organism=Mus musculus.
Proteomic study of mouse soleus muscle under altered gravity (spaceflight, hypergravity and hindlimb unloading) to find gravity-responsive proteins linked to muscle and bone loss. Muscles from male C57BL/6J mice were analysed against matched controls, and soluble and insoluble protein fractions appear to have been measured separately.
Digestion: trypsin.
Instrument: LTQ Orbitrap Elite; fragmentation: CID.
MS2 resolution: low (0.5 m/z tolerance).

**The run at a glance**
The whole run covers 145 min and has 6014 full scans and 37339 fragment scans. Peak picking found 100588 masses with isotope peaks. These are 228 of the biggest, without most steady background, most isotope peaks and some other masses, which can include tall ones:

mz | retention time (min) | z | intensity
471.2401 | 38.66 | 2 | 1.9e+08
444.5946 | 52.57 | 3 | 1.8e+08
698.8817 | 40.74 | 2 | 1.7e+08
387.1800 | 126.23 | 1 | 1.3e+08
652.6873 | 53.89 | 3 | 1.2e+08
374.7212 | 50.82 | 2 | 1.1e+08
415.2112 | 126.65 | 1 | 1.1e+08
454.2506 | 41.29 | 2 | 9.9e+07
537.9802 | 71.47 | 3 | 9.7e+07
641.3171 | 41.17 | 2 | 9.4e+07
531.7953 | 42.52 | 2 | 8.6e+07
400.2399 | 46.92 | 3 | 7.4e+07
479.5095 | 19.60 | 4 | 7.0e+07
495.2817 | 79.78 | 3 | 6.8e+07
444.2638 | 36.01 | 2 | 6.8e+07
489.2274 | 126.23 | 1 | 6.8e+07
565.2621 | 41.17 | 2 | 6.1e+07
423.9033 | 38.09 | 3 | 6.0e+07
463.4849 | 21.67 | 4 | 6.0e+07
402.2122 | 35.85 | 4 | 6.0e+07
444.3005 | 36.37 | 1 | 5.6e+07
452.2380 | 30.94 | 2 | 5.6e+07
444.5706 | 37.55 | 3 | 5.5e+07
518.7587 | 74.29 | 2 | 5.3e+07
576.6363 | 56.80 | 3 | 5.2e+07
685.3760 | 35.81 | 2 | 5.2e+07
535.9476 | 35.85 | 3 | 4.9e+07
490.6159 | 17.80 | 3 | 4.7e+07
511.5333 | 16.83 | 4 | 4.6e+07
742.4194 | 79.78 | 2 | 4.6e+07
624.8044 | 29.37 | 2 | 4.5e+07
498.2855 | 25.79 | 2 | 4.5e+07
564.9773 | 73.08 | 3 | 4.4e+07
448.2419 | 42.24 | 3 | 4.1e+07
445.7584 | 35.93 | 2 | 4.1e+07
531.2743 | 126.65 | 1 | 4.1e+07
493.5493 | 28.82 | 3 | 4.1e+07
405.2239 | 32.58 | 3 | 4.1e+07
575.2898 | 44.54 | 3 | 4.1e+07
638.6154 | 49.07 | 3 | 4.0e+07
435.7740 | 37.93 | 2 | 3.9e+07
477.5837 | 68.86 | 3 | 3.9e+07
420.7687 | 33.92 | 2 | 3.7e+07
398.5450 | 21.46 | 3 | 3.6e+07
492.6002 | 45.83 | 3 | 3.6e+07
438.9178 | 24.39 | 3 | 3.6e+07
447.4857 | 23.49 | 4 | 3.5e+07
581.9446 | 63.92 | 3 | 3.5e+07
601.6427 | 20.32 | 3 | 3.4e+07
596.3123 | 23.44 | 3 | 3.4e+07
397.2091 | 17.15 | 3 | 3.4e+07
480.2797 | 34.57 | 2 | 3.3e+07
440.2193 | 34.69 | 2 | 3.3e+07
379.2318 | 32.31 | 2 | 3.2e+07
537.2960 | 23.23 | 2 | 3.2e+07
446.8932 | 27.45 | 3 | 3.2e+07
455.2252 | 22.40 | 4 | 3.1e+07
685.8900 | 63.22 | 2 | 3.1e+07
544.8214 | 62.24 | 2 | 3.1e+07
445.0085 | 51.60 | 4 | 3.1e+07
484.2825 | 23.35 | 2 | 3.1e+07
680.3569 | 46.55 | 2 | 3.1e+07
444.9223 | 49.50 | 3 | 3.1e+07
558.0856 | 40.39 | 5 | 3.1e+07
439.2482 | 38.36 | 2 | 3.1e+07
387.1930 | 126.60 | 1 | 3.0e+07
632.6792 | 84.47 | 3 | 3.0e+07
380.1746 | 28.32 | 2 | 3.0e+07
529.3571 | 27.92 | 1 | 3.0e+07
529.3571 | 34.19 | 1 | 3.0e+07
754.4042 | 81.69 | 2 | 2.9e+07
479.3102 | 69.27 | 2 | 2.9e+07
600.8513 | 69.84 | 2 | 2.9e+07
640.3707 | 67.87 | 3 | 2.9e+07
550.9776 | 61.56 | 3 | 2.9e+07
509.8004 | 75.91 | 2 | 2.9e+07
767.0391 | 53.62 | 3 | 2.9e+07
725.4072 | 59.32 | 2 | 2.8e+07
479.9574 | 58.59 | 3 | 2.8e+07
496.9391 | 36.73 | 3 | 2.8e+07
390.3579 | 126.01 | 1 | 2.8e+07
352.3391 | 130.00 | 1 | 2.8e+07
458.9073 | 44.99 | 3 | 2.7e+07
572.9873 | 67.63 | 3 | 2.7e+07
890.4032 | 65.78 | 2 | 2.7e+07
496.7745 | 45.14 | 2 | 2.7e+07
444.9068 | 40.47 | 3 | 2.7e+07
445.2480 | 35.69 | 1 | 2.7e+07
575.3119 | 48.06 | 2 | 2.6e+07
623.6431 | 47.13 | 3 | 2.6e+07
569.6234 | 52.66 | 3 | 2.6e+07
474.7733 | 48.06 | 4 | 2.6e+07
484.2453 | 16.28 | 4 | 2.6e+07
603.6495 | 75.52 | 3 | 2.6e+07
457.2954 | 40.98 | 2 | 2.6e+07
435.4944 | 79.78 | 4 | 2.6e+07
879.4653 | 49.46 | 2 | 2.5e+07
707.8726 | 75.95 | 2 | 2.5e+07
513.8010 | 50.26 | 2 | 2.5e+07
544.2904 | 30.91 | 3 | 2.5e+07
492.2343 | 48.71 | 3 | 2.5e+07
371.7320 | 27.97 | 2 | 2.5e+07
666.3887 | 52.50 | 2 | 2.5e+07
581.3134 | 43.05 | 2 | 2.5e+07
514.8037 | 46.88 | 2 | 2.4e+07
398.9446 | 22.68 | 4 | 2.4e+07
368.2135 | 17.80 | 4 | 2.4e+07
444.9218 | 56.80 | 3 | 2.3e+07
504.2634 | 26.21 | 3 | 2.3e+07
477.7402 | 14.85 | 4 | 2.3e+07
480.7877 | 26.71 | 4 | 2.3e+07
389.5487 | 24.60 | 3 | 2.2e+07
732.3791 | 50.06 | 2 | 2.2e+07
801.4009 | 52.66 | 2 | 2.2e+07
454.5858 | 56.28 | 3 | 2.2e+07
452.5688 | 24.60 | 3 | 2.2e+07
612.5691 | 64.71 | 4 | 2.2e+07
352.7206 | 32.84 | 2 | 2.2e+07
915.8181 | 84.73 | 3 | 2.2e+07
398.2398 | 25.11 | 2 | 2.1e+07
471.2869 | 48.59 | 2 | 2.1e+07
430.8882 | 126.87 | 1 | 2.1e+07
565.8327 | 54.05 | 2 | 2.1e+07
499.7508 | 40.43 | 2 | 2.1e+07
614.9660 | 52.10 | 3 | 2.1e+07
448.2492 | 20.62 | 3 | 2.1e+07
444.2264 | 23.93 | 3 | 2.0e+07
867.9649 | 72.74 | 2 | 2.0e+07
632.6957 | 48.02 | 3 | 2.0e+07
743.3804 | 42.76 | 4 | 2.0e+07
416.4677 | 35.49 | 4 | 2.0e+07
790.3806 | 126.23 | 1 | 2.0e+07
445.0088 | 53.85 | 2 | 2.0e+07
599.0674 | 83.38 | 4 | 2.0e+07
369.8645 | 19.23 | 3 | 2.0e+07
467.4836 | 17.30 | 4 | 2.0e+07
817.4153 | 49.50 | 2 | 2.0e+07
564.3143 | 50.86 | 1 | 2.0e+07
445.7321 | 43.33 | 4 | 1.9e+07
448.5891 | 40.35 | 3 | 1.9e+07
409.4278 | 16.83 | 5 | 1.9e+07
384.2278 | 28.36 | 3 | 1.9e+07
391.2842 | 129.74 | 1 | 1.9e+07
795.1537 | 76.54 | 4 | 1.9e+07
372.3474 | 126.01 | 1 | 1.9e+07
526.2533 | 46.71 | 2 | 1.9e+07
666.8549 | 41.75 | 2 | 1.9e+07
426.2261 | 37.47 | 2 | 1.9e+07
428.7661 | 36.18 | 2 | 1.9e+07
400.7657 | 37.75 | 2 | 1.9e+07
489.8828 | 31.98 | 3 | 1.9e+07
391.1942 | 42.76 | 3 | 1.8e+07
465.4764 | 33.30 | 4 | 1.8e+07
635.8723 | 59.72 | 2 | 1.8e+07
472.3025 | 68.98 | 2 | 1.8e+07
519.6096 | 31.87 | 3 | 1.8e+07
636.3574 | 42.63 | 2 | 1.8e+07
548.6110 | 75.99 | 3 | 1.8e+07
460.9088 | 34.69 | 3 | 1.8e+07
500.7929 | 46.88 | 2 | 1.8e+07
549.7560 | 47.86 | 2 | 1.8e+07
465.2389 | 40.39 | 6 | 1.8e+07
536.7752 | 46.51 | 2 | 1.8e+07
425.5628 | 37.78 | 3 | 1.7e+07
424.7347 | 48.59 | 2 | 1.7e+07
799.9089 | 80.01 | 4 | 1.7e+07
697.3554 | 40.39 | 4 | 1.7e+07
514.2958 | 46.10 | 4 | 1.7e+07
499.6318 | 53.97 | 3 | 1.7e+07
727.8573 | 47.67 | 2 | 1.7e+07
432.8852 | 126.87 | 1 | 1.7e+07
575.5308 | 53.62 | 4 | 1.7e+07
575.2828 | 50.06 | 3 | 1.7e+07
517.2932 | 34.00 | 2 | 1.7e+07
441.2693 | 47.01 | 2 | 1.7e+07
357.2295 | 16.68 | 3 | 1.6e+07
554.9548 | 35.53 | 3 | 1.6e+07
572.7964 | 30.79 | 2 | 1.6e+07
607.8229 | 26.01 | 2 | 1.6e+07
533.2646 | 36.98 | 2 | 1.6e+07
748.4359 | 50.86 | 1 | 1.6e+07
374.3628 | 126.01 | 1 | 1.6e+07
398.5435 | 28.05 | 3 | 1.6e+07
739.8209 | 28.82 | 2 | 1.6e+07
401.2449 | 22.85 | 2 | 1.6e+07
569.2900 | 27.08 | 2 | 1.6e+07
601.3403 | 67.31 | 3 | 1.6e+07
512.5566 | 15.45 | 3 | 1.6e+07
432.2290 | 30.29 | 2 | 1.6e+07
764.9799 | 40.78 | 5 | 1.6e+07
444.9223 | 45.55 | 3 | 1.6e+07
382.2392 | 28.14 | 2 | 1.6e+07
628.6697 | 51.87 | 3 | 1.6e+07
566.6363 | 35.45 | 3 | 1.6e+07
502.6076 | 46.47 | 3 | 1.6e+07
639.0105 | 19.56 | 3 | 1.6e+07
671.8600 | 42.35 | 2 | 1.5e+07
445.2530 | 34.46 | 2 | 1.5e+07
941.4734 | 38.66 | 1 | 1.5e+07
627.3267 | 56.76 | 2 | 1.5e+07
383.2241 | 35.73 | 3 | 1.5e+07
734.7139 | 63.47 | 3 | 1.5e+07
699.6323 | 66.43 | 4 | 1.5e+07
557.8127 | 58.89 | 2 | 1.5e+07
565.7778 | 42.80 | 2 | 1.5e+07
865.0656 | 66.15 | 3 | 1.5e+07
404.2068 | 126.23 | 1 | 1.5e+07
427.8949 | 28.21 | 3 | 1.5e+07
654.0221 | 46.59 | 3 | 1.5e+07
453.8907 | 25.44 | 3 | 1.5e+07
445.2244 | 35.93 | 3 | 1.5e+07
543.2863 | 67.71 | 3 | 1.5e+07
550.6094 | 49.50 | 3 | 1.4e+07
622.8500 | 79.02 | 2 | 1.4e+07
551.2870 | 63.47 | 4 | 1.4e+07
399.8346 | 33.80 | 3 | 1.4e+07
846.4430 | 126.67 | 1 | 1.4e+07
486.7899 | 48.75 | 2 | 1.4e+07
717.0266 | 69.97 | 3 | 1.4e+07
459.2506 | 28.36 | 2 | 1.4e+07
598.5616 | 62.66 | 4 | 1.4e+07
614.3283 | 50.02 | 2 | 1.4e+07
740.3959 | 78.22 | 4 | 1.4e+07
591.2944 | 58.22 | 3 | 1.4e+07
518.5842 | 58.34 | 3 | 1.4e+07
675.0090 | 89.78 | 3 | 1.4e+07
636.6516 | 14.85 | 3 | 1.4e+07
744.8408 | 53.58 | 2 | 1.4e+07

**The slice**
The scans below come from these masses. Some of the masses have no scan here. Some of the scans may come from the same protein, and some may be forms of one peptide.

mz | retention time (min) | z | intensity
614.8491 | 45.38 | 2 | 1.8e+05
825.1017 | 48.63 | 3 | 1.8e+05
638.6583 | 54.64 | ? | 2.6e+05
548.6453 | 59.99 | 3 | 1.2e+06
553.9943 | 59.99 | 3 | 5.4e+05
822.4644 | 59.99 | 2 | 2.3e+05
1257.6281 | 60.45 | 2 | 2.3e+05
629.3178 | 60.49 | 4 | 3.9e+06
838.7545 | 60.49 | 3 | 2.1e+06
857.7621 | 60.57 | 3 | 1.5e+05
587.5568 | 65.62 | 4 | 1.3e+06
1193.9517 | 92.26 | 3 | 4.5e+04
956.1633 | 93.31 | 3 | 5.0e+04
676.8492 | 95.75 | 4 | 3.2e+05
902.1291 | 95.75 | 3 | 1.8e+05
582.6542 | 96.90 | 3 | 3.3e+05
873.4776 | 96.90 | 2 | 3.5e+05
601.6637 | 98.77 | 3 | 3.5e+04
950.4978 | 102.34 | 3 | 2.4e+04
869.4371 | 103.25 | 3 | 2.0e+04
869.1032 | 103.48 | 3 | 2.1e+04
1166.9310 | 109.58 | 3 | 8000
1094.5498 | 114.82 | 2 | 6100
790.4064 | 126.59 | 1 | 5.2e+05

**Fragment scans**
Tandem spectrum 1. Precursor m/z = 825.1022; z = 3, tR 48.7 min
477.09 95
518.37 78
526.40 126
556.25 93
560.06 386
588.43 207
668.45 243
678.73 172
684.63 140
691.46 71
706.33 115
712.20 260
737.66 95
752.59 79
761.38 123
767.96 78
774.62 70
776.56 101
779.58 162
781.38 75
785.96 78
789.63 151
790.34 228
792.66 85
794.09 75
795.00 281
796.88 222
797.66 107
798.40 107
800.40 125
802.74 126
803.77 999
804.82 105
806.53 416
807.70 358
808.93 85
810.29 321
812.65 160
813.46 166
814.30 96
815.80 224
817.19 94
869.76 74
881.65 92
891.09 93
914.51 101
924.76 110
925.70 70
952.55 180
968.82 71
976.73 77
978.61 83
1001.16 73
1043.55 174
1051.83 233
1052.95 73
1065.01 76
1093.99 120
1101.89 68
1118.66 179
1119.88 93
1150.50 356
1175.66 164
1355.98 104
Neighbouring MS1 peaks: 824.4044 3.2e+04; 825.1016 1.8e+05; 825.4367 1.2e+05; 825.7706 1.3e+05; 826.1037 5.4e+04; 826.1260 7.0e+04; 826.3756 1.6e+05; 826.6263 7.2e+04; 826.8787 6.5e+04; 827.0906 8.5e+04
Peptide call: KLVK[Carbamidomethyl]EIIAVSC[Carbamidomethyl]GPSQC[Carbamidomethyl]QETIR (confidence 15%); alternatively [Carbamidomethyl]-KLVKEIIAVSC[Carbamidomethyl]GPSQC[Carbamidomethyl]QETIR (confidence 15%); alternatively KLVKE[Carbamidomethyl]IIAVSC[Carbamidomethyl]GPSQC[Carbamidomethyl]QETIR (confidence 15%); alternatively K[Carbamidomethyl]LVKEIIAVSC[Carbamidomethyl]GPSQC[Carbamidomethyl]QETIR (confidence 15%)
The peaks do not settle the modification site.
From: Electron transfer flavoprotein subunit beta (Etfb, Q9DCW4), if the peptide is right
Ion assignments, assuming the first:
806.53: y6
560.06: y9 2+
1150.50: b20 2+
668.45: y11 2+
1051.83: b9
796.88: y14 2+
588.43: y10 2+
1118.66: y9
678.73: b12 2+
1175.66: y10
526.40: b4 or b9 2+
1093.99: b19 2+
924.76: a8
1355.98: b12
914.51: b16 2+
477.09: b8 2+
881.65: b7
978.61: b17 2+
752.59: y13-H2O 2+
518.37: y4
1052.95: b9 isotope

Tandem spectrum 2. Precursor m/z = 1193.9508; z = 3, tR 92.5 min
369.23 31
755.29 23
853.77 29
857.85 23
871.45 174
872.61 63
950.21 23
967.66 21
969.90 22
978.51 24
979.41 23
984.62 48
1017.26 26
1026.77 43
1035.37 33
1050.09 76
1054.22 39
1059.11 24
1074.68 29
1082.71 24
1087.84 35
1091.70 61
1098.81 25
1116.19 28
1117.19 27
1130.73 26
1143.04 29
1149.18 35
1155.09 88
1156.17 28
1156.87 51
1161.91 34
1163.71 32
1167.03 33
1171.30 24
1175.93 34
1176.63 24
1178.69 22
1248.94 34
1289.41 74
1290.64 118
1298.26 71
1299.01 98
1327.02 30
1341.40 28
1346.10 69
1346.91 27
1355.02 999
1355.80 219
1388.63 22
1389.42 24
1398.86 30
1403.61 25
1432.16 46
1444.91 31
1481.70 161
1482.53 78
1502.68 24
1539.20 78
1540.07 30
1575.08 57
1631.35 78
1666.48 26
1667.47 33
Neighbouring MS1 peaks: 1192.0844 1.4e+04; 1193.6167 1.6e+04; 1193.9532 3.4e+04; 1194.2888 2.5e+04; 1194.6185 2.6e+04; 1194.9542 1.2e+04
Peptide call: no confident match

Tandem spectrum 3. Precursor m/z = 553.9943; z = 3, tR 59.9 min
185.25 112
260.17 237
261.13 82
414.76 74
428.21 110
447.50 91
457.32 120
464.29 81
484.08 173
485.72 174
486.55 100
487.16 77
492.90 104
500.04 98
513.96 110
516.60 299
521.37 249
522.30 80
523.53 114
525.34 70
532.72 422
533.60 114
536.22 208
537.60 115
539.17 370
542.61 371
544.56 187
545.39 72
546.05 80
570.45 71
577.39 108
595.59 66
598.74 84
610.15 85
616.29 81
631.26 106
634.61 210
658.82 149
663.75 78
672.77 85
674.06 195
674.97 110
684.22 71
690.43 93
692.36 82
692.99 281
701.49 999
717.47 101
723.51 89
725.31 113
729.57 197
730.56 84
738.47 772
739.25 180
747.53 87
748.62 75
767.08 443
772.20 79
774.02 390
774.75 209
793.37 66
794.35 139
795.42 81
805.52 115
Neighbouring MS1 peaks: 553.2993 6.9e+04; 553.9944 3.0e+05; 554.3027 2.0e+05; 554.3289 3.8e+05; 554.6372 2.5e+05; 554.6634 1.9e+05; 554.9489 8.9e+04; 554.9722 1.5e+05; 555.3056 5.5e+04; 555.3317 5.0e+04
Peptide call: LAEKEK[Carbamidomethyl]VDLLFLGK (confidence 35%); alternatively LAEK[Carbamidomethyl]EKVDLLFLGK (confidence 30%); alternatively LAEKE[Carbamidomethyl]KVDLLFLGK (confidence 10%)
The peaks do not settle the modification site.
From: Electron transfer flavoprotein subunit beta (Etfb, Q9DCW4), if the peptide is right
Ion assignments, assuming the first:
738.47: y12 2+
774.02: y13 2+
542.61: b9 2+
674.06: y11 2+
485.72: b8 2+
805.52: y7
185.25: b2
428.21: b7 2+
577.39: y5
690.43: y6
610.15: y10 2+
464.29: y4

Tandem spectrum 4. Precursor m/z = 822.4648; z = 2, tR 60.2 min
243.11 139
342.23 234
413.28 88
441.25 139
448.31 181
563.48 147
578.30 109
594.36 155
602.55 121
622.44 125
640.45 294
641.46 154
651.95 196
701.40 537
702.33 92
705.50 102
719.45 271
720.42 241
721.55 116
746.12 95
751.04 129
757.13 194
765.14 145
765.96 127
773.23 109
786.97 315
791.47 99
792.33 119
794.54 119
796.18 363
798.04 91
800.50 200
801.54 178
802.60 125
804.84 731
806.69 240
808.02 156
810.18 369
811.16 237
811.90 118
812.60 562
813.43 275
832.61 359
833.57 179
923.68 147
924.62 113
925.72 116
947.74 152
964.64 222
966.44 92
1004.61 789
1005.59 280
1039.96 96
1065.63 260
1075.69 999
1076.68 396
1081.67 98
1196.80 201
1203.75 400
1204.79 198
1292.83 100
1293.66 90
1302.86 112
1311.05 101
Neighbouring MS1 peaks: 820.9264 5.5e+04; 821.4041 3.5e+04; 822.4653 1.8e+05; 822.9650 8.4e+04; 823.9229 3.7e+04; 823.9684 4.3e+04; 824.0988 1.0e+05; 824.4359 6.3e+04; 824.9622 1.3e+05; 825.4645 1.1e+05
Peptide call: IEVVKAGDLGVDLTSK (confidence 99%)
From: Electron transfer flavoprotein subunit beta (Etfb, Q9DCW4)
Ion assignments:
1075.69: y11
1004.61: y10
812.60: b8
701.40: y14 2+
1203.75: y12
1076.68: y11 isotope
832.61: y8
640.45: b6
1005.59: y10 isotope
813.43: b8 isotope
719.45: y7
342.23: b3
964.64: b10-H2O
1196.80: b12
1204.79: y12 isotope
651.95: y13 2+
448.31: y4
833.57: y8 isotope
641.46: b6 isotope
563.48: y5
441.25: b4
243.11: b2
622.44: b6-H2O
602.55: y12 2+
794.54: b8-H2O
925.72: b9
1302.86: y13
1292.83: b13-NH3
1081.67: b11
1293.66: b13-NH3 isotope
413.28: a4

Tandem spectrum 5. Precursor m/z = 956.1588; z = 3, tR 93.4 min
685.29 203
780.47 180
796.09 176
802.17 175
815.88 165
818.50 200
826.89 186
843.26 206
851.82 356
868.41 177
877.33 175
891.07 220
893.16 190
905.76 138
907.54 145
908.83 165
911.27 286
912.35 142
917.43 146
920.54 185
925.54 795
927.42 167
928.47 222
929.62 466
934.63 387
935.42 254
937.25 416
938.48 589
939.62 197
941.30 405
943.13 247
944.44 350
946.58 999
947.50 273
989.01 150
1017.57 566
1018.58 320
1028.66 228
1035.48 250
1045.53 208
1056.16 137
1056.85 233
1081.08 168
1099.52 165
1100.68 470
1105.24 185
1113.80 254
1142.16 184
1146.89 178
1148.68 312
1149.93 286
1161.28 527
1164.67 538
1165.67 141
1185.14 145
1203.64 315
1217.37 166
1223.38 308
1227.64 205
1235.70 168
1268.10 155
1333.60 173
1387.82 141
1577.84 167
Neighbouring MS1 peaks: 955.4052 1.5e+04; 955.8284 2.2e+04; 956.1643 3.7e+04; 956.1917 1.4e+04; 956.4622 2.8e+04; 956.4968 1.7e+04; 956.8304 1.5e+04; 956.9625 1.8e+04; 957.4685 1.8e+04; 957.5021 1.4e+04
Peptide call: AGLSLKDM[Oxidation]DLIDVN[Deamidated]EAFAPQFLSVQK (confidence 75%)
From: 3-ketoacyl-CoA thiolase, mitochondrial (Acaa2, Q8BWT1), if the peptide is right
Ion assignments:
946.58: y8
925.54: b17 2+
1017.57: y9
1164.67: y10
851.82: b16 2+
1018.58: y9 isotope
1203.64: b22 2+
928.47: y8-H2O
685.29: b7 or b13-H2O 2+
1235.70: y11
1387.82: b13
1165.67: y10 isotope

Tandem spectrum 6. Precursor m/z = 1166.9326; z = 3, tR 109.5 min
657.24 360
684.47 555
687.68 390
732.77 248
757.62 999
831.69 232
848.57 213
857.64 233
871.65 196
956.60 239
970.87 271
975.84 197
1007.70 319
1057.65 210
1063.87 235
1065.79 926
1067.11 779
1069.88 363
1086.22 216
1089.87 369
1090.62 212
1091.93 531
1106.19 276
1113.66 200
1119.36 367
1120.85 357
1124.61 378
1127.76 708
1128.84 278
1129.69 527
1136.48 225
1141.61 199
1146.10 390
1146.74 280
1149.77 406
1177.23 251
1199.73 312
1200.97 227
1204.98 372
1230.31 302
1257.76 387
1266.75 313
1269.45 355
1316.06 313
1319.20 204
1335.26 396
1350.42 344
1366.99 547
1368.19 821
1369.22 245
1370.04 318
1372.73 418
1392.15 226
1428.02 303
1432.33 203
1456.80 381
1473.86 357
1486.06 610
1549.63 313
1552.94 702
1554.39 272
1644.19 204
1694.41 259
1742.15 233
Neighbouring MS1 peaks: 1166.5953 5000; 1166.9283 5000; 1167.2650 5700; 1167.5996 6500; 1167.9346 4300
Peptide call: DVLFLKDC[Carbamidomethyl]VGPEVENAC[Carbamidomethyl]ANPAAGTVILLEN[Deamidated]LR (confidence 40%); alternatively DVLFLKDC[Carbamidomethyl]VGPEVENAC[Carbamidomethyl]ANPAAGTVILLENLR via the M+1 peak (confidence 5%)
From: Phosphoglycerate kinase 1 (Pgk1, P09411), if the peptide is right
Ion assignments, assuming the first:
1552.94: y15
684.47: y13 2+
687.68: b12 2+
1204.98: y23 2+
1199.73: y11
1428.02: b27 2+
1106.19: b20-H2O 2+
1063.87: y20 2+
831.69: b7
1392.15: y26 2+
1057.65: b19-H2O 2+
1141.61: b21-H2O 2+
871.65: y7

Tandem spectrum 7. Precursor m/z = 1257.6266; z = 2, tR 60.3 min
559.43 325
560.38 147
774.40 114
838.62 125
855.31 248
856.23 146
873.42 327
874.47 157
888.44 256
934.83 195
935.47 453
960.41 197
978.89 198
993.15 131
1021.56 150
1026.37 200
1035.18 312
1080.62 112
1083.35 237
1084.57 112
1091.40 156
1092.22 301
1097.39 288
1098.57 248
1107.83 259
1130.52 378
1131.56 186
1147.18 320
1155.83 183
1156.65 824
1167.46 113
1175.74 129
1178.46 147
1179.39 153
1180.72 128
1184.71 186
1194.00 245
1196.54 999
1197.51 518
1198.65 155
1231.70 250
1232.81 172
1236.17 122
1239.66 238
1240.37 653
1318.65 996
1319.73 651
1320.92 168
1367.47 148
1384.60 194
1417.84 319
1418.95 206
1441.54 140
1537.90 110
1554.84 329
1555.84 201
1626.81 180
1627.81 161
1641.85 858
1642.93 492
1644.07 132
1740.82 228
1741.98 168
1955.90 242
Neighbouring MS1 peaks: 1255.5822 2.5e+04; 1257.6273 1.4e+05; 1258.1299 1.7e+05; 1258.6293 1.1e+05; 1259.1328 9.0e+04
Peptide call: WNTEDKVSHVSTGGGASLELLEGK (confidence 99%)
From: Phosphoglycerate kinase 1 (Pgk1, P09411)
Ion assignments:
1196.54: b10
1318.65: y14
1641.85: y17
1319.73: y14 isotope
1197.51: b10 isotope
1642.93: y17 isotope
935.47: y19 2+
1130.52: y12
1554.84: y16
873.42: b7
559.43: y5
1417.84: y15
1035.18: b20 2+
1097.39: b9
1107.83: y22 2+
888.44: y8
1231.70: y13
1098.57: b9 isotope
855.31: b7-H2O
1955.90: b19
1740.82: y18
1418.95: y15 isotope
1555.84: y16 isotope
960.41: b8
1384.60: b12
1131.56: y12 isotope
1184.71: b23 2+
1626.81: b16
1232.81: y13 isotope
1741.98: y18 isotope
1627.81: b16 isotope
874.47: b7 isotope
1178.46: b10-H2O
560.38: y5 isotope
856.23: b7-H2O isotope
1441.54: b13
774.40: b6

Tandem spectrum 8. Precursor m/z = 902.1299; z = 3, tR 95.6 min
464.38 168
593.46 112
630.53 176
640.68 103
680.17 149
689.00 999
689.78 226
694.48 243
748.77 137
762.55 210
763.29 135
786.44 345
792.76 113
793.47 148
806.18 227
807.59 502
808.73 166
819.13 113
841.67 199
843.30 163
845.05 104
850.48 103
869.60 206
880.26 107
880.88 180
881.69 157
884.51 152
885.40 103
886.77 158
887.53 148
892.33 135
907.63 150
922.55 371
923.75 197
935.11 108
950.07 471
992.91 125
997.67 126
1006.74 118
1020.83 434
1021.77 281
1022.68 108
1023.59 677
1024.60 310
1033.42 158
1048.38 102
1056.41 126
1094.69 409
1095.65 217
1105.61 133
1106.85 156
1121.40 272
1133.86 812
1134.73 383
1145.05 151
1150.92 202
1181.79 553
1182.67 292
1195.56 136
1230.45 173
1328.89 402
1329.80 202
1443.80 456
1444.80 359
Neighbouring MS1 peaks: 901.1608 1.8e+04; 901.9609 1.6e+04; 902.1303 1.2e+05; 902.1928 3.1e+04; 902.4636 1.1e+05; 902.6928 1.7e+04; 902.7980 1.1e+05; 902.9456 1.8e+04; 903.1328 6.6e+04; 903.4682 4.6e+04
Peptide call: RTPFGAYGGLLKDFSATDLTEFAAR (confidence 99%)
From: 3-ketoacyl-CoA thiolase, mitochondrial (Acaa2, Q8BWT1)
Ion assignments:
689.00: b13 2+
1133.86: b11
1023.59: y9
1181.79: y11
807.59: y7
1443.80: y13
1020.83: b10
1094.69: y10
1328.89: y12
1134.73: b11 isotope
922.55: y8
1444.80: y13 isotope
786.44: y14 2+
1024.60: y9 isotope
1182.67: y11 isotope
1021.77: b10 isotope
1121.40: b21 2+
694.48: y6
806.18: b15 2+
1095.65: y10 isotope
762.55: b14 2+
1329.80: y12 isotope
841.67: b16 2+
630.53: b6
1230.45: b23 2+
464.38: y4
808.73: y7 isotope
843.30: y15 2+
907.63: b9
680.17: b13-H2O 2+
793.47: b7
892.33: b17 2+
593.46: y5
850.48: b8 or y24 3+

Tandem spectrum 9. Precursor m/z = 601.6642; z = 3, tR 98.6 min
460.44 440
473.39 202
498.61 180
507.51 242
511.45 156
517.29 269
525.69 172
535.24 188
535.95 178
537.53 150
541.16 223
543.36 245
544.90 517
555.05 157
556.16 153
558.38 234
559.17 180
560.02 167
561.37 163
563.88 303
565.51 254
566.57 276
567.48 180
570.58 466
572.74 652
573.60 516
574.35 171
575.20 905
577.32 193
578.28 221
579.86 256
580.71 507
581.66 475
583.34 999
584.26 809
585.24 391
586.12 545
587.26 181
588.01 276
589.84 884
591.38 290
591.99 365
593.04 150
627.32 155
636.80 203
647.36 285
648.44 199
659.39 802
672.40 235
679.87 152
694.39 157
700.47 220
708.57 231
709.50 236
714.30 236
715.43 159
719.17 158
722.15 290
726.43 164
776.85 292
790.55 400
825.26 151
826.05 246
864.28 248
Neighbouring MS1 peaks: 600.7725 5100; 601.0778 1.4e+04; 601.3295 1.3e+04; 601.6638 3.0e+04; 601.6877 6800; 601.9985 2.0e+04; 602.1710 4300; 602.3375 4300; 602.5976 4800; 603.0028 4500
Peptide call: unassigned

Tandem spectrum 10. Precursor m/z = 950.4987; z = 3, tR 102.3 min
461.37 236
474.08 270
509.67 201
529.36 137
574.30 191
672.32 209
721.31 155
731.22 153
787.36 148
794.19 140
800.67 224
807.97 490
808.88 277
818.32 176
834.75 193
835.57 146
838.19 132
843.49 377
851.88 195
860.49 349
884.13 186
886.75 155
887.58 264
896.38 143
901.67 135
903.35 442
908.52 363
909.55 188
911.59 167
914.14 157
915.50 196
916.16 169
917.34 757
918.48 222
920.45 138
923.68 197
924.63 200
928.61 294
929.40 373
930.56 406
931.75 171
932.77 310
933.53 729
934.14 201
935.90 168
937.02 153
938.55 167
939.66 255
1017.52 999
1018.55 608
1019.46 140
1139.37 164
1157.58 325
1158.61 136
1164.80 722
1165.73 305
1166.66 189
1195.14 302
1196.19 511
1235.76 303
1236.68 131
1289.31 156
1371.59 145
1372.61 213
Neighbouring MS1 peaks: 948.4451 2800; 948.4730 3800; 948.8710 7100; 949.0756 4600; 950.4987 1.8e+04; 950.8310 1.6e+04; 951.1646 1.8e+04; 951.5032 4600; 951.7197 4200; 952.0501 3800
Peptide call: AGLSLKDMDLIDVNEAFAPQFLSVQK (confidence 90%)
From: 3-ketoacyl-CoA thiolase, mitochondrial (Acaa2, Q8BWT1)
Ion assignments:
1017.52: y9 or y18 2+
917.34: b17 2+
1164.80: y10
807.97: b15 2+
903.35: y16 2+
843.49: b16 2+
1157.58: b11
1165.73: y10 isotope
1235.76: y11
1195.14: b22 2+
928.61: y8-H2O
474.08: y8 2+
461.37: y4
574.30: y5
721.31: y6
1371.59: b13
1158.61: b11 isotope
1236.68: y11 isotope

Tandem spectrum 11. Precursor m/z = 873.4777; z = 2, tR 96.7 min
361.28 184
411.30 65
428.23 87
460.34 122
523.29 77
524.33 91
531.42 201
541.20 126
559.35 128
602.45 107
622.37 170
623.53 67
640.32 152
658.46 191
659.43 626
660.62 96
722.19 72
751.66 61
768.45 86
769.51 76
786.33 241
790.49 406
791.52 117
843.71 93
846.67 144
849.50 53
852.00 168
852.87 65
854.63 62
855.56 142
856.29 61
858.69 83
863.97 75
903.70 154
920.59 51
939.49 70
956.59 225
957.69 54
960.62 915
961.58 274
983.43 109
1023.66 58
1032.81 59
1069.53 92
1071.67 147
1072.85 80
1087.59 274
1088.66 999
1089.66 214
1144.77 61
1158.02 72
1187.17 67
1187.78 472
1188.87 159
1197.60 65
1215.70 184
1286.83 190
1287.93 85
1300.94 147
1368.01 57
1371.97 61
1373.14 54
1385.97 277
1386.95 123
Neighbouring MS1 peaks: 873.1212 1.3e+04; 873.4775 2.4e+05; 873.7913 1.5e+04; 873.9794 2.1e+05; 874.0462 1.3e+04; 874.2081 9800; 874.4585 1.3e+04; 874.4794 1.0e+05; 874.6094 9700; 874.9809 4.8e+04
Peptide call: STGEALVQGLMGAAVTLK (confidence 99%)
From: Ubiquinone biosynthesis protein COQ9, mitochondrial (Coq9, Q8K1Z0)
Ion assignments:
1088.66: y11
960.62: y10
659.43: y7
1187.78: y12
790.49: y8
961.58: y10 isotope
1087.59: b11
786.33: b8
956.59: b10
1089.66: y11 isotope
531.42: y5
658.46: b7
1286.83: b14
361.28: y3
1215.70: b13
1188.87: y12 isotope
903.70: y9
640.32: b7-H2O
1071.67: y11-NH3
1300.94: y13
559.35: b6
460.34: y4
791.52: y8 isotope
602.45: y6
660.62: y7 isotope
1069.53: b11-H2O
428.23: b5-H2O
768.45: b8-H2O
1287.93: b14 isotope
1072.85: y11-NH3 isotope
939.49: b10-NH3
1197.60: b13-H2O
1144.77: b12
1371.97: y14
1373.14: y14 isotope
957.69: b10 isotope

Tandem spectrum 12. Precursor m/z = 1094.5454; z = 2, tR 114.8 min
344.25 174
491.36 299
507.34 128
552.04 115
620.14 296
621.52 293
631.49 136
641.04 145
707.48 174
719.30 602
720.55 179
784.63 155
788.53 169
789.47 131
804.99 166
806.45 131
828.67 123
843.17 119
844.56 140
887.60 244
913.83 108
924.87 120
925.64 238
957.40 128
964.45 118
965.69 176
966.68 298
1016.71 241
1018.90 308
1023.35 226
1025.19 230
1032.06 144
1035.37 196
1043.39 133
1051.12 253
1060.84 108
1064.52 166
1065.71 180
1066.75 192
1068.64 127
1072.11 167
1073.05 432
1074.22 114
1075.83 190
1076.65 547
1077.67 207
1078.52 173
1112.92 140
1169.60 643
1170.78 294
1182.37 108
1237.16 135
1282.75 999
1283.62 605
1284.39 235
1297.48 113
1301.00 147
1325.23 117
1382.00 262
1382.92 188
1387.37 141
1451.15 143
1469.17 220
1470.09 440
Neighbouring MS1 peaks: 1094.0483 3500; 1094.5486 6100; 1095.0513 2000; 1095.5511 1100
Peptide call: [Carbamyl]-ATFEEVSVLGFEEFDKAVK (confidence 85%)
From: Thioredoxin domain-containing protein 17 (Txndc17, Q9CQM5)
Ion assignments:
1282.75: y11
1169.60: y10
1283.62: y11 isotope
1076.65: b10
1170.78: y10 isotope
621.52: b5
1382.00: y12
1469.17: y13
1077.67: b10 isotope
1382.92: y12 isotope
720.55: b6
965.69: y8
707.48: y6
784.63: y14 2+
1112.92: y9
913.83: y16 2+

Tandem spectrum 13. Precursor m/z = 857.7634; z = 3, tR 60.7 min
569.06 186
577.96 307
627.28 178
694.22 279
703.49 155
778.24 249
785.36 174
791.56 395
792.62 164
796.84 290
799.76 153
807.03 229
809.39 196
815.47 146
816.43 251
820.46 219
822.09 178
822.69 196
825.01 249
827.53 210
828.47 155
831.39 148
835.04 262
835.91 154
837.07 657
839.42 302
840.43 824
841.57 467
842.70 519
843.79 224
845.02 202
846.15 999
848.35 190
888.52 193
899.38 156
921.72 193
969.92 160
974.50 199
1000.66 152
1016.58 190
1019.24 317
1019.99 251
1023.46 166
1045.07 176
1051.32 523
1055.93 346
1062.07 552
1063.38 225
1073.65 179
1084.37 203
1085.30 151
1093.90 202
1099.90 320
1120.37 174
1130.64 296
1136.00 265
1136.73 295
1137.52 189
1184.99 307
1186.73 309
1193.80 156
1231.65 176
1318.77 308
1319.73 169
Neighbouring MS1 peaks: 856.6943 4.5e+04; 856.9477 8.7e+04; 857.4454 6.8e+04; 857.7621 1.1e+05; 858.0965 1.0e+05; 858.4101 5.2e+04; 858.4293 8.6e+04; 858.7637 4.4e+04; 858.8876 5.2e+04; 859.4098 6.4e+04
Peptide call: WNTEDKVSH[Carbamidomethyl]VSTGGGASLELLEGK (confidence 20%); alternatively WNTEDK[Carbamidomethyl]VSHVSTGGGASLELLEGK (confidence 20%); alternatively WNTE[Carbamidomethyl]DKVSHVSTGGGASLELLEGK (confidence 10%); alternatively WNTED[Carbamidomethyl]KVSHVSTGGGASLELLEGK (confidence 10%)
The peaks do not settle the modification site.
From: Phosphoglycerate kinase 1 (Pgk1, P09411), if the peptide is right
Ion assignments, assuming the first:
842.70: b16 2+
1318.77: y14
577.96: b9 2+
1184.99: b22 2+
1130.64: y12
1136.00: y22 2+
888.52: y8
1016.58: y10
1073.65: y11
627.28: b10 2+
1231.65: y13
1120.37: b21 2+
1319.73: y14 isotope
899.38: y18 2+

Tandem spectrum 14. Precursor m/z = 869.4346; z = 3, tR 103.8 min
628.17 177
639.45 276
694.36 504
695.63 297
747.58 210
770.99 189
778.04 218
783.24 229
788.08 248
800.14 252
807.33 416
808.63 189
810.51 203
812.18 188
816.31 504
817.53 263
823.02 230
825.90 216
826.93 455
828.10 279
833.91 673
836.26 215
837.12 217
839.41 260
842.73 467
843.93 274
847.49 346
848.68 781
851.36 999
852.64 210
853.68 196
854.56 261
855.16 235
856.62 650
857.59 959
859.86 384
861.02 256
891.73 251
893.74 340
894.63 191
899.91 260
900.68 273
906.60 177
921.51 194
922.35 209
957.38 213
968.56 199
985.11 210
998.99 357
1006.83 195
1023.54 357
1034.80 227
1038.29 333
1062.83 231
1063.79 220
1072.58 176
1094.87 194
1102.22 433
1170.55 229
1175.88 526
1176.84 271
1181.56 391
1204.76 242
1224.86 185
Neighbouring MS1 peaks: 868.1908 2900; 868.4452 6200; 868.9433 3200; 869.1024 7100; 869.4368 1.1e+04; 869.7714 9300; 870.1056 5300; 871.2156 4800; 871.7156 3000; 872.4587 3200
Peptide call: not identified

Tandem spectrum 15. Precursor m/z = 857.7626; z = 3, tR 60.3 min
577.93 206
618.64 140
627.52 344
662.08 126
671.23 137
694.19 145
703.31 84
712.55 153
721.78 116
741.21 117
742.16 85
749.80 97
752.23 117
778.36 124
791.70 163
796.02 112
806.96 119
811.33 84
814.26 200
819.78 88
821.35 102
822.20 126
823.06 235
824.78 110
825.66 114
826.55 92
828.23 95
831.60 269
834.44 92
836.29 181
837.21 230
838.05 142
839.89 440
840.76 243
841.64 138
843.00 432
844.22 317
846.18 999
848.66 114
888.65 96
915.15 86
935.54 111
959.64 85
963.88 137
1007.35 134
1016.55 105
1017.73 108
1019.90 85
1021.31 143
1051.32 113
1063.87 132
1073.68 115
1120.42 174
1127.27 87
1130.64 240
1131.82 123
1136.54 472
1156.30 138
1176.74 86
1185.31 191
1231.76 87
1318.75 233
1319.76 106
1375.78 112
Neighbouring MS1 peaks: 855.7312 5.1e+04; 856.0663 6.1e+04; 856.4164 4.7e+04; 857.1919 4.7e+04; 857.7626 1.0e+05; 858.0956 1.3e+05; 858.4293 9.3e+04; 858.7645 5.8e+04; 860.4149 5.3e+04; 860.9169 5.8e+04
Peptide call: [Carbamidomethyl]-WNTEDKVSHVSTGGGASLELLEGK (confidence 30%); alternatively WNTEDK[Carbamidomethyl]VSHVSTGGGASLELLEGK (confidence 25%); alternatively WNTED[Carbamidomethyl]KVSHVSTGGGASLELLEGK (confidence 15%); alternatively WNTE[Carbamidomethyl]DKVSHVSTGGGASLELLEGK (confidence 5%)
The peaks do not settle the modification site.
From: Phosphoglycerate kinase 1 (Pgk1, P09411), if the peptide is right
Ion assignments, assuming the first:
1136.54: b9-H2O
627.52: b10 2+
831.60: b6
1130.64: y12
1318.75: y14
577.93: b9 2+
1120.42: b21 2+
1007.35: b19 2+
1063.87: b20 2+
778.36: b14 2+ or y16 2+
1131.82: y12 isotope
806.96: b15 2+
1073.68: y11
1319.76: y14 isotope
1016.55: y10
749.80: b13 2+
888.65: y8
1231.76: y13
959.64: y9
703.31: b5

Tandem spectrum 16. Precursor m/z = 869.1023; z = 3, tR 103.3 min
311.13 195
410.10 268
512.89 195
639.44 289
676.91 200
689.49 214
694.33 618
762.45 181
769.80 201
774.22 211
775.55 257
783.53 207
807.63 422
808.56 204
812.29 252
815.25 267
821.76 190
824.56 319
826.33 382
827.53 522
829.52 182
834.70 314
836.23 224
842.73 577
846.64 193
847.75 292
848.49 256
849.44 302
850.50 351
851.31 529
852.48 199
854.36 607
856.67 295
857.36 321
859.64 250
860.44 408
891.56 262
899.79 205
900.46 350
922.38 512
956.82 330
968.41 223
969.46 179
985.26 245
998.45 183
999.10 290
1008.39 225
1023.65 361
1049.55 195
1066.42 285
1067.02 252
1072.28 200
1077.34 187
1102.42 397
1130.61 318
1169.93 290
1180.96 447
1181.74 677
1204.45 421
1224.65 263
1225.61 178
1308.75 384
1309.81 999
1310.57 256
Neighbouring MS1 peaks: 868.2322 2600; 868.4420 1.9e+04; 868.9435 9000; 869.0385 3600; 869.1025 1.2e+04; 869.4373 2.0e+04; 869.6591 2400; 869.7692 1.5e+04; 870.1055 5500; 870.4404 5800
Relative to scan 8, this peptide measures about 99.08 Da lighter. Shared peaks include that scan's y7, y8, y9 and y11. Moved by the same mass, divided by the ion's charge: scan 8's b13 2+ to 639.44 (b12 2+ here), b17 2+ to 842.73 (b16 2+ here), b23 2+ to 1180.96 (b22 2+ here).
Peptide call: TPFGAYGGLLK[Carbamidomethyl]DFSATDLTEFAAR (confidence 55%); alternatively TPFGAYGGLLKD[Carbamidomethyl]FSATDLTEFAAR (confidence 15%)
The peaks do not settle the modification site.
From: 3-ketoacyl-CoA thiolase, mitochondrial (Acaa2, Q8BWT1), if the peptide is right
Ion assignments, assuming the first:
1181.74: y11
694.33: y6 or b7
842.73: b16 2+
922.38: y8
1180.96: b22 2+
807.63: y7
1204.45: y22 2+
1102.42: y20 2+
1023.65: y9
956.82: y17 2+ or b18 2+
1130.61: y21 2+
639.44: b12 2+
1066.42: y19 2+
815.25: y14 2+
985.26: y18 2+
808.56: y7 isotope

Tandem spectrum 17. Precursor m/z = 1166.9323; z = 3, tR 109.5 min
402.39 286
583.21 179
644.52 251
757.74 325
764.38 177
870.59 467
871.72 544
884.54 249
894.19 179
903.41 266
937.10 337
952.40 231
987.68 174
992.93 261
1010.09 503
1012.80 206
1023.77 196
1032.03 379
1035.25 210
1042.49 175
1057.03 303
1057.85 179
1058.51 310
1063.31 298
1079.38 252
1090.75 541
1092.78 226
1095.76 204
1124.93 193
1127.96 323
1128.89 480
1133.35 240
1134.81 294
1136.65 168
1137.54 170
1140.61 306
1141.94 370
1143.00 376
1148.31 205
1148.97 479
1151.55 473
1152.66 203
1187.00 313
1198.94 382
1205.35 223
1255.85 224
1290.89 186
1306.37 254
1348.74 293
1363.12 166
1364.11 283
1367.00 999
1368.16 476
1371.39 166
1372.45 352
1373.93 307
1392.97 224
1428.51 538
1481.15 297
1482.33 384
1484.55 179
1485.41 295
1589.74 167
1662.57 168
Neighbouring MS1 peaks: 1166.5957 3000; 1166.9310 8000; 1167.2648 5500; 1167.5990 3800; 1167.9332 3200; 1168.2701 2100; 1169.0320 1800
Peptide call: DVLFLKDC[Carbamidomethyl]VGPEVENAC[Carbamidomethyl]ANPAAGTVILLENLR via the M+1 peak (confidence 55%); alternatively DVLFLKDC[Carbamidomethyl]VGPEVEN[Deamidated]AC[Carbamidomethyl]ANPAAGTVILLENLR (confidence 20%); alternatively DVLFLKDC[Carbamidomethyl]VGPEVENAC[Carbamidomethyl]AN[Deamidated]PAAGTVILLENLR (confidence 5%)
From: Phosphoglycerate kinase 1 (Pgk1, P09411)
Ion assignments, assuming the first:
1367.00: y13
1090.75: b9
1368.16: y13 isotope
870.59: y7
1198.94: y11
1141.94: b21-H2O 2+
757.74: y6
1127.96: y10 or y21 2+
1373.93: b12
1063.31: y20 2+
1481.15: y14
402.39: y3
644.52: y5
894.19: b16 2+
1484.55: b28 2+
1662.57: b31 2+
1371.39: b26 2+

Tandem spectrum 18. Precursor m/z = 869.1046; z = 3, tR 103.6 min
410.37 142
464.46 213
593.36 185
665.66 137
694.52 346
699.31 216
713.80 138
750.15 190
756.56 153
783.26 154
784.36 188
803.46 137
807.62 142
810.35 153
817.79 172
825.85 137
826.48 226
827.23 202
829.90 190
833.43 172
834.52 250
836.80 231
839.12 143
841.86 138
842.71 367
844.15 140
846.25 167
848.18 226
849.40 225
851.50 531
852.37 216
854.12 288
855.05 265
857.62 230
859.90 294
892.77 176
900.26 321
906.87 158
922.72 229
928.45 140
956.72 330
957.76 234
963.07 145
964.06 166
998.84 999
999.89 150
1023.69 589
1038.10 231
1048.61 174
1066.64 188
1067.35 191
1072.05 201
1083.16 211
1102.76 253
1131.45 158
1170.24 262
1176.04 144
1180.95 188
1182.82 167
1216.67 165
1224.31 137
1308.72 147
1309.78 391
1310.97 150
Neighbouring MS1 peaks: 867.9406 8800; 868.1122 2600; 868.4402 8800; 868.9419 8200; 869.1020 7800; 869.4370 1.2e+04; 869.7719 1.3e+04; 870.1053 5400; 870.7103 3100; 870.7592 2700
Peptide call: [Carbamidomethyl]-TPFGAYGGLLKDFSATDLTEFAAR (confidence 45%); alternatively TPFGAYGGLLK[Carbamidomethyl]DFSATDLTEFAAR (confidence 15%)
The peaks do not settle the modification site.
From: 3-ketoacyl-CoA thiolase, mitochondrial (Acaa2, Q8BWT1), if the peptide is right
Ion assignments, assuming the first:
1023.69: y9
842.71: b16 2+
694.52: y6 or b6
956.72: y18 2+ or b18 2+
900.26: b17 2+
1038.10: y19 2+
922.72: y8
464.46: y4
1180.95: b22 2+
593.36: y5
756.56: b14 2+
1176.04: y22 2+
807.62: y7
928.45: y17 2+
1224.31: y23 2+

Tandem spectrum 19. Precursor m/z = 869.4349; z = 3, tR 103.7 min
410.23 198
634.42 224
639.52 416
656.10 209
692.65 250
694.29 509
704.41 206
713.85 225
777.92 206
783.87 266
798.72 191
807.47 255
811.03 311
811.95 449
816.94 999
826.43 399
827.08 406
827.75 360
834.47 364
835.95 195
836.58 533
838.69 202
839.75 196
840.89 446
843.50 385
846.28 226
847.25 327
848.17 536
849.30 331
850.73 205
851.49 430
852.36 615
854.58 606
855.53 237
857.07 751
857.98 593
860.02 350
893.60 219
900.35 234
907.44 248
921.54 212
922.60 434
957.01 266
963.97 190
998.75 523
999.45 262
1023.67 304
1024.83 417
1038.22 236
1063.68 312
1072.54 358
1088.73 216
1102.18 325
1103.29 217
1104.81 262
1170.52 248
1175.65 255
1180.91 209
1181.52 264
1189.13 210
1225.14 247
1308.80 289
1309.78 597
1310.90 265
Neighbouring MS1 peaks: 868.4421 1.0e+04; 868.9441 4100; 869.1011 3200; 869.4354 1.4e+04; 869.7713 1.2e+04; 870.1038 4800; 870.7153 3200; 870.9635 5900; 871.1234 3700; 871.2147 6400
Peptide call: unknown

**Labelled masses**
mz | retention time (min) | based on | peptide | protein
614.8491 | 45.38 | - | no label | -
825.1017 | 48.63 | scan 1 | KLVK[Carbamidomethyl]EIIAVSC[Carbamidomethyl]GPSQC[Carbamidomethyl]QETIR (only a guess) | Etfb, if the peptide is right
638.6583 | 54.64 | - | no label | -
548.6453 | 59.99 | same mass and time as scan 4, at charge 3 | IEVVKAGDLGVDLTSK | Etfb
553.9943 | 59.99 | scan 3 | LAEKEK[Carbamidomethyl]VDLLFLGK (only a guess) | Etfb, if the peptide is right
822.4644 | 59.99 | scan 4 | IEVVKAGDLGVDLTSK | Etfb
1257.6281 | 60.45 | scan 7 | WNTEDKVSHVSTGGGASLELLEGK | Pgk1
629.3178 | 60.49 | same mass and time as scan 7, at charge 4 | WNTEDKVSHVSTGGGASLELLEGK | Pgk1
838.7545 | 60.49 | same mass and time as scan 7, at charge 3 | WNTEDKVSHVSTGGGASLELLEGK | Pgk1
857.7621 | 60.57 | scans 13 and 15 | [Carbamidomethyl]-WNTEDKVSHVSTGGGASLELLEGK (only a guess) | Pgk1, if the peptide is right
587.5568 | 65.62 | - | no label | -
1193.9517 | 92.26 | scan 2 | no label | -
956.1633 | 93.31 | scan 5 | AGLSLKDM[Oxidation]DLIDVN[Deamidated]EAFAPQFLSVQK (uncertain) | Acaa2, if the peptide is right
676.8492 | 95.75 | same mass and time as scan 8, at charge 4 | RTPFGAYGGLLKDFSATDLTEFAAR | Acaa2
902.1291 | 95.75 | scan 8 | RTPFGAYGGLLKDFSATDLTEFAAR | Acaa2
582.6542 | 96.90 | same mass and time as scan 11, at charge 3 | STGEALVQGLMGAAVTLK | Coq9
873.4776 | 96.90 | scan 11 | STGEALVQGLMGAAVTLK | Coq9
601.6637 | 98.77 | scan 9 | no label | -
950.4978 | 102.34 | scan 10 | AGLSLKDMDLIDVNEAFAPQFLSVQK | Acaa2
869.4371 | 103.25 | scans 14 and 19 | no label | -
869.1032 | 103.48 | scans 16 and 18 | TPFGAYGGLLK[Carbamidomethyl]DFSATDLTEFAAR (uncertain) | Acaa2, if the peptide is right
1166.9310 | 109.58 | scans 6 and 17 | DVLFLKDC[Carbamidomethyl]VGPEVENAC[Carbamidomethyl]ANPAAGTVILLENLR via the M+1 peak (modification uncertain) | Pgk1
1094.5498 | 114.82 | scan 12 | [Carbamyl]-ATFEEVSVLGFEEFDKAVK | Txndc17
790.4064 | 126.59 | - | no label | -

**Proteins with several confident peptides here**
- Scans 7 and 17: 2 peptides of Phosphoglycerate kinase 1 (Pgk1, P09411). These scans cover residues 92-123 and 383-406 of its 417 residues. Scans 6, 13 and 15 may belong here too.
- Scans 8 and 10: 2 peptides of 3-ketoacyl-CoA thiolase, mitochondrial (Acaa2, Q8BWT1). These scans cover residues 14-38 and 307-332 of its 397 residues. Scans 5, 16 and 18 may belong here too.